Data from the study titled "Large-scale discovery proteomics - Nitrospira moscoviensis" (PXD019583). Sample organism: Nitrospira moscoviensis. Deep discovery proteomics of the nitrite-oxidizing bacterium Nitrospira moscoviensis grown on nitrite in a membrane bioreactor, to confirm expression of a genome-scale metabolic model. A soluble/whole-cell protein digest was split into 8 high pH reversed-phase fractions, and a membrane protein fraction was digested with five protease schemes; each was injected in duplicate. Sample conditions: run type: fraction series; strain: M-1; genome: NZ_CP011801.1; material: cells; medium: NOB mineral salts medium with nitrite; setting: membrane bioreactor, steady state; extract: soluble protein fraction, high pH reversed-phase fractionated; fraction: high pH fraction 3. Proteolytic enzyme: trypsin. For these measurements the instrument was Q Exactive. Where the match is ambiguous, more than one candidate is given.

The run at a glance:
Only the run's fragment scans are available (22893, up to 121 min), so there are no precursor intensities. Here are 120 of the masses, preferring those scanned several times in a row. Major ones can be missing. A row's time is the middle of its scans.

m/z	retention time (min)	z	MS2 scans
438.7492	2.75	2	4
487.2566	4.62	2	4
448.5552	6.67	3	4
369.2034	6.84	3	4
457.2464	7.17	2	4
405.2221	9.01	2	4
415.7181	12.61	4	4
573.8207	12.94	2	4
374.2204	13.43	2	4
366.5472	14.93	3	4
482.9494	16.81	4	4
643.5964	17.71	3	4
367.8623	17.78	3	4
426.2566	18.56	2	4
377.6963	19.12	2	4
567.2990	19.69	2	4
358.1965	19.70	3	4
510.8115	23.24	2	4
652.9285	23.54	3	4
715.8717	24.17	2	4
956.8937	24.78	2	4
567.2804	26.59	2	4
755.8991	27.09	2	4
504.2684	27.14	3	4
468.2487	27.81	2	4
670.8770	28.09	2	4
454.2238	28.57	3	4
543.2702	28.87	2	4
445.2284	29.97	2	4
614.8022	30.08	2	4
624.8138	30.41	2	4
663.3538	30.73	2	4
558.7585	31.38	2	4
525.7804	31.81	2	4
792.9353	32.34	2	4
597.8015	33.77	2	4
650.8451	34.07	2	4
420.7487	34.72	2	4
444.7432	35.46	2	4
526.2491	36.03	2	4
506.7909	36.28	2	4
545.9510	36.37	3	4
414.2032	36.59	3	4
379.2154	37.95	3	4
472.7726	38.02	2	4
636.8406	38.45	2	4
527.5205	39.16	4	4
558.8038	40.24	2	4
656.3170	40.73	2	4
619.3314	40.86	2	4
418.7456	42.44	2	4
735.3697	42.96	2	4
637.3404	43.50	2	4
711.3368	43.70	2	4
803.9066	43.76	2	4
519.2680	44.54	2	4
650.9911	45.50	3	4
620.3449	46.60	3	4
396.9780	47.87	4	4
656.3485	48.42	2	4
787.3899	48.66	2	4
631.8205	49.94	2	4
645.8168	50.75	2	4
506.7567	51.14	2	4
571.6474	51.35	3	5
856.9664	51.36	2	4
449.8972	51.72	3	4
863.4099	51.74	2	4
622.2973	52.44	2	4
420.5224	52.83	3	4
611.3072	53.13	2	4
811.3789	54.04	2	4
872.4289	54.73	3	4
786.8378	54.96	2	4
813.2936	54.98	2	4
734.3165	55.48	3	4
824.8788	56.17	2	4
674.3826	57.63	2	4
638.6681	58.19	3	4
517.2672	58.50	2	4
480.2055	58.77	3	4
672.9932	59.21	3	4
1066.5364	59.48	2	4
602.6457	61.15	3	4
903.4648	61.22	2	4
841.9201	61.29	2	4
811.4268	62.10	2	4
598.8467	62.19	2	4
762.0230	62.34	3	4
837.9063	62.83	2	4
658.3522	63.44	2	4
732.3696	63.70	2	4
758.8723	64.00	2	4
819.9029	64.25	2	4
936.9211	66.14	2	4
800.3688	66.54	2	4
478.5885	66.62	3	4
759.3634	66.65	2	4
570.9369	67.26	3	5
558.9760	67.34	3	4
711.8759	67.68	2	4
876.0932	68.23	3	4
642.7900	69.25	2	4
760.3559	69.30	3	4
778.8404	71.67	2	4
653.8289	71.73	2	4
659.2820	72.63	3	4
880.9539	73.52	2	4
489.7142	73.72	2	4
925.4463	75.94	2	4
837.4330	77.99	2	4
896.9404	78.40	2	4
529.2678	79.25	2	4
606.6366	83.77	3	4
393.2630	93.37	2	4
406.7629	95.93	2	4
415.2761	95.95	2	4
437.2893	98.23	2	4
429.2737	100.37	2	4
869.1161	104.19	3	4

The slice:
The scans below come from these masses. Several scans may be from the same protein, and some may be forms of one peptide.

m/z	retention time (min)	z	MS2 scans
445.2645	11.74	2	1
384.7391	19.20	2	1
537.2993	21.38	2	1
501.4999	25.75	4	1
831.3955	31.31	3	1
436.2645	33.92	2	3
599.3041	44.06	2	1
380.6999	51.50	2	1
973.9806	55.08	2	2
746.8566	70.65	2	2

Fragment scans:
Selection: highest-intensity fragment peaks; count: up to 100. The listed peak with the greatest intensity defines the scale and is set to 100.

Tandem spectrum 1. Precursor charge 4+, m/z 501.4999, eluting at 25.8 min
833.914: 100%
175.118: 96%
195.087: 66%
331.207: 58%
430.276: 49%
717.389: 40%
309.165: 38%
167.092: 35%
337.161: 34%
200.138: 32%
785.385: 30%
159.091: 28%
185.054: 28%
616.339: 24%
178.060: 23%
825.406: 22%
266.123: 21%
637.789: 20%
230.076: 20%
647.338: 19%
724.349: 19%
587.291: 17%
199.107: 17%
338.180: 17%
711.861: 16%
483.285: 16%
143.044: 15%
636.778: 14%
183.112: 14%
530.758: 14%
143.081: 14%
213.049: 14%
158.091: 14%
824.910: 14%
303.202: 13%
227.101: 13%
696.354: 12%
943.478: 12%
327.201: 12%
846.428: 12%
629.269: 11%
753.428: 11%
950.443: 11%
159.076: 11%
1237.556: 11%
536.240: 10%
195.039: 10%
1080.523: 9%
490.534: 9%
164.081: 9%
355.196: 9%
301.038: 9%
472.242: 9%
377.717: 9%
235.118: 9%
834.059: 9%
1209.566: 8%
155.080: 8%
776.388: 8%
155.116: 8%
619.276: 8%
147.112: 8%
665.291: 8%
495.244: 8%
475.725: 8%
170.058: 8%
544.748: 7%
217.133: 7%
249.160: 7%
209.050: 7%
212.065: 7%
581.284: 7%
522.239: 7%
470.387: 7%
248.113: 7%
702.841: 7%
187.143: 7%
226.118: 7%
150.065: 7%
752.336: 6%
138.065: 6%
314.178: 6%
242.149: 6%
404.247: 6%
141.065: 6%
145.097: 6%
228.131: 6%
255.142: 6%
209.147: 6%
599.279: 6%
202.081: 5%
Peak identities:
175.118  y1+ +R
331.207  y3+ +GV
430.276  y4+ +V
616.339  y6+ +GE
717.389  y7+ +T
846.428  y8+ +E
943.478  y9+ +P
472.242  y9++
1080.523  y10+ +H
647.338  y12++ +GR
711.861  y13++ +E
785.385  y14++ +F
833.914  y15++ +P
143.081  b2+ +AA
337.161  b4+ +GH
581.284  b6+ +PF
530.758  b10++
158.091  y1-NH3+
314.178  y3-NH3+
702.841  y13-H2O++
776.388  y14-H2O++
824.910  y15-H2O++
825.406  y15-NH3++
522.239  b10-NH3++
309.165  a4+
141.065  int(TG-H2O)
159.076  int(TG)
167.092  int(GH-CO)
195.087  int(GH)
199.107  int(PE-CO)
227.101  int(PE)
235.118  int(HP)
266.123  int(AGH)
587.291  int(PFEGR)
724.349  int(PFEGRH)
Leading candidate: AAGHPFEGRHPETGEVGVR, probability 99%

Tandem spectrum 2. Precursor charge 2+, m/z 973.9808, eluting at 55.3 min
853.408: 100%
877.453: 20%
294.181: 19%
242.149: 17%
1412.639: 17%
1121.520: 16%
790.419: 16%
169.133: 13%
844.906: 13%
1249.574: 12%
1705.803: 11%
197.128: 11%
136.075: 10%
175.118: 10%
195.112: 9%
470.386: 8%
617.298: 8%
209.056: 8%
Peak identities:
175.118  y1+ +R
790.419  y6+
877.453  y7+ +S
1121.520  y9+ +ED
1249.574  y10+ +Q
1412.639  y11+ +Y
1705.803  y14+ +PPV
853.408  y14++
242.149  b2+ +LQ
169.133  int(PV-CO)
195.112  int(PP)
197.128  int(PV)
294.181  int(PPV)
136.075  imm. Y
Leading candidate: LQPPVYQEDSPYQQVR, probability 90%

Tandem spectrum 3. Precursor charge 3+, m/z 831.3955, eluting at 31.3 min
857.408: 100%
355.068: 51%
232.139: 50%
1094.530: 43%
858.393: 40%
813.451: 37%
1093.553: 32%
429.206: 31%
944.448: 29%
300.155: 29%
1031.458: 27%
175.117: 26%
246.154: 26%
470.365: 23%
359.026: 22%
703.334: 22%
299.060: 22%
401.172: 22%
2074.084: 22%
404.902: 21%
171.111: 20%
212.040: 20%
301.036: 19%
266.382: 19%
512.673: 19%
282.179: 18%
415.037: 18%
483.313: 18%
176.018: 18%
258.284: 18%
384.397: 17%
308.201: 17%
Peak identities:
175.117  y1+ +R
246.154  y2+ +A
703.334  y7+
857.408  y9+ +PG
429.206  y9++
944.448  y10+ +S
1031.458  y11+ +S
300.155  b3+ +TPT
171.111  a2+
Leading candidate: TPTTKPAVSSVC[Carbamidomethyl]ETSSPGPSSGEAR as its M+2 isotope, probability 90%

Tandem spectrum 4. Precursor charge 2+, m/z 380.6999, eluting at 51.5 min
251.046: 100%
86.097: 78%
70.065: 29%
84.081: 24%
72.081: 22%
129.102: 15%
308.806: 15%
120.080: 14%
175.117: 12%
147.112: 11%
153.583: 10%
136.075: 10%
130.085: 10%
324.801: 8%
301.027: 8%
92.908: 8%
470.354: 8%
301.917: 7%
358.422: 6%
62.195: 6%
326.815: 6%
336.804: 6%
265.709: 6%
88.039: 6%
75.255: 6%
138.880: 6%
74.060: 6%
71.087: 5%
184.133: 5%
Peak identities: no assignments
Leading candidate: unidentified

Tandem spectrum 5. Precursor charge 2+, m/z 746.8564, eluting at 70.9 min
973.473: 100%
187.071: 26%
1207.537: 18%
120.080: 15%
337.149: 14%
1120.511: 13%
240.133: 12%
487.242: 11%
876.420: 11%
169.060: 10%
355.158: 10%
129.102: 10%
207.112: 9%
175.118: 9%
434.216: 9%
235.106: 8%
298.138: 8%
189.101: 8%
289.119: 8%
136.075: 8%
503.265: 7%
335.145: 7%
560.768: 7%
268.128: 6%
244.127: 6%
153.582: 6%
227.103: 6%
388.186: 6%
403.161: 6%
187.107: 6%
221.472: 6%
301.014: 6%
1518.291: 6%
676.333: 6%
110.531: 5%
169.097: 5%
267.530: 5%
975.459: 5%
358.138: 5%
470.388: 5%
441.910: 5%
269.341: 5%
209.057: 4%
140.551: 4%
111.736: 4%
Peak identities:
175.118  y1+ +R
335.145  y2+ +C[Carbamidomethyl]
434.216  y3+ +V
676.333  y5+ +LE
876.420  y7+ +EA
973.473  y8+ +P
487.242  y8++
560.768  y9++ +F
187.071  b2+ +EG
169.060  b2-H2O+
268.128  b3-H2O+
355.158  b4-H2O+
169.097  int(VS-H2O)
187.107  int(VS)
207.112  int(SF-CO)
227.103  int(PE)
235.106  int(SF)
244.127  int(GVS)
298.138  int(PEA)
120.080  imm. F
Leading candidate: EGVSFPEALEVC[Carbamidomethyl]R, probability 99%

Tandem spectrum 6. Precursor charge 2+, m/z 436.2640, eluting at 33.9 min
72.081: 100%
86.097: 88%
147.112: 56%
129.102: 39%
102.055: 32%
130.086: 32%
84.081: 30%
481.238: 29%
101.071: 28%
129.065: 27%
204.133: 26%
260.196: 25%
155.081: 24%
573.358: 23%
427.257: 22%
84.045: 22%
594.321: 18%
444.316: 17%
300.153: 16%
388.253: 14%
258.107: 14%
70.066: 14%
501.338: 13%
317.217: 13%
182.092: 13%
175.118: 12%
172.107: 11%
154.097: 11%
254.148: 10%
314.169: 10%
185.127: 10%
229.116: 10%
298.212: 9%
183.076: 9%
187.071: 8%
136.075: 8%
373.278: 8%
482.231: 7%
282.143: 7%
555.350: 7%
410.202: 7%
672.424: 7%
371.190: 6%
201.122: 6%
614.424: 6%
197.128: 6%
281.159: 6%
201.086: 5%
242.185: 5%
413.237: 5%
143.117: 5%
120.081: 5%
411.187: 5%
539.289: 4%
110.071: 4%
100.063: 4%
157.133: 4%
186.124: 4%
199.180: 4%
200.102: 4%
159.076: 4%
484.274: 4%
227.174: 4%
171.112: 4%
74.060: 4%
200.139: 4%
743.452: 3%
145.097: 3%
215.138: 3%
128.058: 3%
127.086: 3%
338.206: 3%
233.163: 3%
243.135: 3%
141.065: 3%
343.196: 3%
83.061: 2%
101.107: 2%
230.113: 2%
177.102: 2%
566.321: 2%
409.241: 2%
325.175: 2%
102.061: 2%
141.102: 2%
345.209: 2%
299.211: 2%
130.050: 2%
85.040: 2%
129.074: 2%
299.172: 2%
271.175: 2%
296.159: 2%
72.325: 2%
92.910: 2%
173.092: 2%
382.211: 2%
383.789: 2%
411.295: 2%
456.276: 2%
Peak identities:
147.112  y1+ +K
204.133  y2+ +G
317.217  y3+ +I
388.253  y4+ +A
501.338  y5+ +I
614.424  y6+ +I
129.065  b2+ +AG
258.107  b3+ +E
371.190  b4+ +I
484.274  b5+ +I
129.102  y1-H2O+
130.086  y1-NH3+
186.124  y2-H2O+
101.071  a2+
230.113  a3+
343.196  a4+
456.276  a5+
427.257  precursor-H2O++
282.143  int(GEI-H2O)
298.212  int(IIA)
300.153  int(GEI)
411.295  int(IIAI)
413.237  int(GEII)
84.045  imm. E-H2O
84.081  imm. K-NH3
86.097  imm. L/I
101.107  imm. K
102.055  imm. E
Leading candidate: AGEIIAIGK, probability 98%
Further peaks fit a co-eluting peptide: QAVEALLK [z=2] - b2+ 200.102, y2+ 260.196, b3+ 299.172, y3+ 373.278, y4+ 444.316, y5+ 573.358, y6+ 672.424

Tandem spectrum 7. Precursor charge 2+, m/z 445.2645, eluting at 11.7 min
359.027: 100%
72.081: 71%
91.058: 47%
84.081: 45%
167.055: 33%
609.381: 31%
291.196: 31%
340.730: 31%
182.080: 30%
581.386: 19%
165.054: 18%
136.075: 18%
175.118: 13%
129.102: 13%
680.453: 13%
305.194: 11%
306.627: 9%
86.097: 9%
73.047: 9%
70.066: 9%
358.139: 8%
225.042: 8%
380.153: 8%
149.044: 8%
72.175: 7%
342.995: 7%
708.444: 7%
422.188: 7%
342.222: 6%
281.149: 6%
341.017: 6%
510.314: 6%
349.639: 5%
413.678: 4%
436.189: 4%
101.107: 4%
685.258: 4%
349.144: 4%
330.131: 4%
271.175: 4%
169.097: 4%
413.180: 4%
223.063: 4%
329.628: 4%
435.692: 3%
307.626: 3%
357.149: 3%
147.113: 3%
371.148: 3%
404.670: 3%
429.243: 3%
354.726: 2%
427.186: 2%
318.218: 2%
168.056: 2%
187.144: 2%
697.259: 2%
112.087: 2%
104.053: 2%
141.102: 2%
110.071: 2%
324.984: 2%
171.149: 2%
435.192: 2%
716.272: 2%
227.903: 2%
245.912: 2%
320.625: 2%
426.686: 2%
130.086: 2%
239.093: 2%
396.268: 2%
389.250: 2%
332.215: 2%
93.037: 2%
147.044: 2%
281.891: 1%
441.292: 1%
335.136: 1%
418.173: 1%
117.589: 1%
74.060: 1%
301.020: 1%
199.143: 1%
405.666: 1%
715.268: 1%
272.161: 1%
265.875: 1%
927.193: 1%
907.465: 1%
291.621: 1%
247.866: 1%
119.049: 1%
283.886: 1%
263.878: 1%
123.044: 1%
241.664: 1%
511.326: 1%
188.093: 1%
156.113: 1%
Peak identities:
182.080  y1+ +Y
281.149  y2+ +V
342.222  b3+ +GKR
510.314  b5+ +PA
609.381  b6+ +V
305.194  b6++
708.444  b7+ +V
354.726  b7++
169.097  b2-NH3+
581.386  a6+
680.453  a7+
70.066  imm. P
72.081  imm. V
84.081  imm. K-NH3
101.107  imm. K
112.087  imm. R-NH3
136.075  imm. Y
Leading candidate: GKRPAVVY, probability 90%

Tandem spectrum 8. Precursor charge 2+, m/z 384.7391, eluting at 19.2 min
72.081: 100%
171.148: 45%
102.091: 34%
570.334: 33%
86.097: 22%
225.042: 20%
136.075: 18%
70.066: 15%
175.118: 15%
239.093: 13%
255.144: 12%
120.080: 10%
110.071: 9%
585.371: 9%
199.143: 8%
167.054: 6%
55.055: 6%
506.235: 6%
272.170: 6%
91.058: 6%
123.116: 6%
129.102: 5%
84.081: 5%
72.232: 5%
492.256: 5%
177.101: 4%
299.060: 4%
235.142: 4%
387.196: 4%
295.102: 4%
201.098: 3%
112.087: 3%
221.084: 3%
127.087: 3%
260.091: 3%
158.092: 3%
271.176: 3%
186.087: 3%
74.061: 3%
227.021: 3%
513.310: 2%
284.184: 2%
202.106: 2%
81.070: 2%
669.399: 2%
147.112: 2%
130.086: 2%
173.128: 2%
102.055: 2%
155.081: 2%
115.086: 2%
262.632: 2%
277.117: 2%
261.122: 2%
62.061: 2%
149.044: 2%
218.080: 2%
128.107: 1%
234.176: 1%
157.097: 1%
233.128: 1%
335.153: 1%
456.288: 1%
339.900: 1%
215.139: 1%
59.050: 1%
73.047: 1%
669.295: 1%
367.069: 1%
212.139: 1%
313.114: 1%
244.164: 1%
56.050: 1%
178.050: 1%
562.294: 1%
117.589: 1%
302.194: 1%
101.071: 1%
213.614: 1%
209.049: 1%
Peak identities:
175.118  y1+ +R
272.170  y2+ +P
456.288  y4+ +AI
513.310  y5+ +G
570.334  y6+ +G
669.399  y7+ +V
199.143  b2+ +VV
158.092  y1-NH3+
255.144  y2-NH3+
171.148  a2+
129.102  int(VG-CO)
157.097  int(VG)
186.087  int(GGA)
70.066  imm. P
72.081  imm. V
86.097  imm. L/I
112.087  imm. R-NH3
Leading candidate: VVGGAIPR, probability 99%

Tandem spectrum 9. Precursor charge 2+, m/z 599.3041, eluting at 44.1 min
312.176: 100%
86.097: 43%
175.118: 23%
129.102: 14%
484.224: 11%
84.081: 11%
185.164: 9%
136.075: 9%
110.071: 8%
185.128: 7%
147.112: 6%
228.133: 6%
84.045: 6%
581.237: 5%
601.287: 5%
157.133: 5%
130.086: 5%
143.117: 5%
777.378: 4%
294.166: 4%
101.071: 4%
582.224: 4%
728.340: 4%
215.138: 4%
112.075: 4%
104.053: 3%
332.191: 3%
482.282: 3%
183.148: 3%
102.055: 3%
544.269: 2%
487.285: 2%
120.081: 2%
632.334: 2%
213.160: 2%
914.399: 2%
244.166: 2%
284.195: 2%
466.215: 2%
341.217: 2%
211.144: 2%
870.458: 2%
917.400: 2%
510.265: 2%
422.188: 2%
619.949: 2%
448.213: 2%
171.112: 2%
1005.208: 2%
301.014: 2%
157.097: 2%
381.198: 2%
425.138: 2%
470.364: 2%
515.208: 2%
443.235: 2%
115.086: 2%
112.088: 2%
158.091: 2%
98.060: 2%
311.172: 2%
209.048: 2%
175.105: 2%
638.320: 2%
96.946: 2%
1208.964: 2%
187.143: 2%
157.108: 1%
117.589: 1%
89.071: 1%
Peak identities:
175.118  y1+ +R
482.282  y4+ +HLG
728.340  y6+ +MD
422.188  y7++ +D
914.399  y8+ +A
185.128  b2+ +LA
284.195  b3+ +V
601.287  b6+ +ADM
157.108  y1-H2O+
158.091  y1-NH3+
157.133  a2+
86.097  imm. L/I
104.053  imm. M
110.071  imm. H
112.088  imm. R-NH3
Leading candidate: LAVADMDHLGR, probability 99%

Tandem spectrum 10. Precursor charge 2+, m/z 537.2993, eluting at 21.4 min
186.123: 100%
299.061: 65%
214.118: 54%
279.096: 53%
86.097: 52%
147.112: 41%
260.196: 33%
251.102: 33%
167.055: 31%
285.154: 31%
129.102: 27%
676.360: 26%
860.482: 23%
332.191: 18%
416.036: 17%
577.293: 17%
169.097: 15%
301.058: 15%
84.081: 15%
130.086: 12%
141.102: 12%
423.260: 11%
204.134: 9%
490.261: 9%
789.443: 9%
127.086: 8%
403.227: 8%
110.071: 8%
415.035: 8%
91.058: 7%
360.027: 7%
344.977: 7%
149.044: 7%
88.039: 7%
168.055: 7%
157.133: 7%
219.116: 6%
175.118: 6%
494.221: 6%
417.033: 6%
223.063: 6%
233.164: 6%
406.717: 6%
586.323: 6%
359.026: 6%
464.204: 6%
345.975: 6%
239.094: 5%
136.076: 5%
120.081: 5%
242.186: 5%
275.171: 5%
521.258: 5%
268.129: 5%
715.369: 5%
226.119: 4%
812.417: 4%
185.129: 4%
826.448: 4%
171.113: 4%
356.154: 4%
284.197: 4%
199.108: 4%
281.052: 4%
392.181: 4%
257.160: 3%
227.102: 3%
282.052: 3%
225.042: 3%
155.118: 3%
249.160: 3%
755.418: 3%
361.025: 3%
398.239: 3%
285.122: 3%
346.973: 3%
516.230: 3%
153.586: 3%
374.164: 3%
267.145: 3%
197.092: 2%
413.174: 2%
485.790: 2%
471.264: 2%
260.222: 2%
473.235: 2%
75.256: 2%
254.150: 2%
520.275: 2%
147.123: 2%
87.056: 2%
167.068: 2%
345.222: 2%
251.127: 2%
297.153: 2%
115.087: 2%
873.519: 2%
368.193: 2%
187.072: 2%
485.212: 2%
Peak identities:
147.112  y1+ +K
204.134  y2+ +G
275.171  y3+ +A
332.191  y4+ +G
403.227  y5+ +A
490.261  y6+ +S
577.293  y7+ +S
676.360  y8+ +V
789.443  y9+ +I
860.482  y10+ +A
214.118  b2+ +NV
285.154  b3+ +A
398.239  b4+ +I
129.102  y1-H2O+
130.086  y1-NH3+
473.235  y6-NH3+
197.092  b2-NH3+
267.145  b3-H2O+
268.129  b3-NH3+
87.056  a1+
186.123  a2+
257.160  a3+
157.133  int(AI-CO)
171.113  int(VA)
185.129  int(AI)
284.197  int(VAI)
84.081  imm. K-NH3
86.097  imm. L/I
Leading candidate: NVAIVSSAGAGK, probability 99%

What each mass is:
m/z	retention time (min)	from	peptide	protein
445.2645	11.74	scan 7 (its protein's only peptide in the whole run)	GKRPAVVY	Uncharacterized protein (A0A0K2GF84) (rests on one peptide)
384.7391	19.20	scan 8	VVGGAIPR	fusA
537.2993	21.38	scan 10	NVAIVSSAGAGK	fusA
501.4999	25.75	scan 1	AAGHPFEGRHPETGEVGVR	fusA
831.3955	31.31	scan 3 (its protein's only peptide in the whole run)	TPTTKPAVSSVC[Carbamidomethyl]ETSSPGPSSGEAR as its M+2 isotope	Uncharacterized protein (A0A0K2GJ49) (rests on one peptide)
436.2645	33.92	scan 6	AGEIIAIGK	fusA
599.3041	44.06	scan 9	LAVADMDHLGR	speE
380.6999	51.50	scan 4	unknown	-
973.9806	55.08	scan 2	LQPPVYQEDSPYQQVR	speE
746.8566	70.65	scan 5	EGVSFPEALEVC[Carbamidomethyl]R	fusA

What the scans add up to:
- Scans 1, 5, 6, 8 and 10: 5 peptides of Elongation factor G (fusA, A0A0K2GC98). These scans cover residues 11-22, 139-151, 283-301, 371-379 and 528-535 of its 700 residues.
- Scans 2 and 9: 2 peptides of Polyamine aminopropyltransferase (speE, A0A0K2GJR7). These scans cover residues 137-147 and 229-244 of its 516 residues.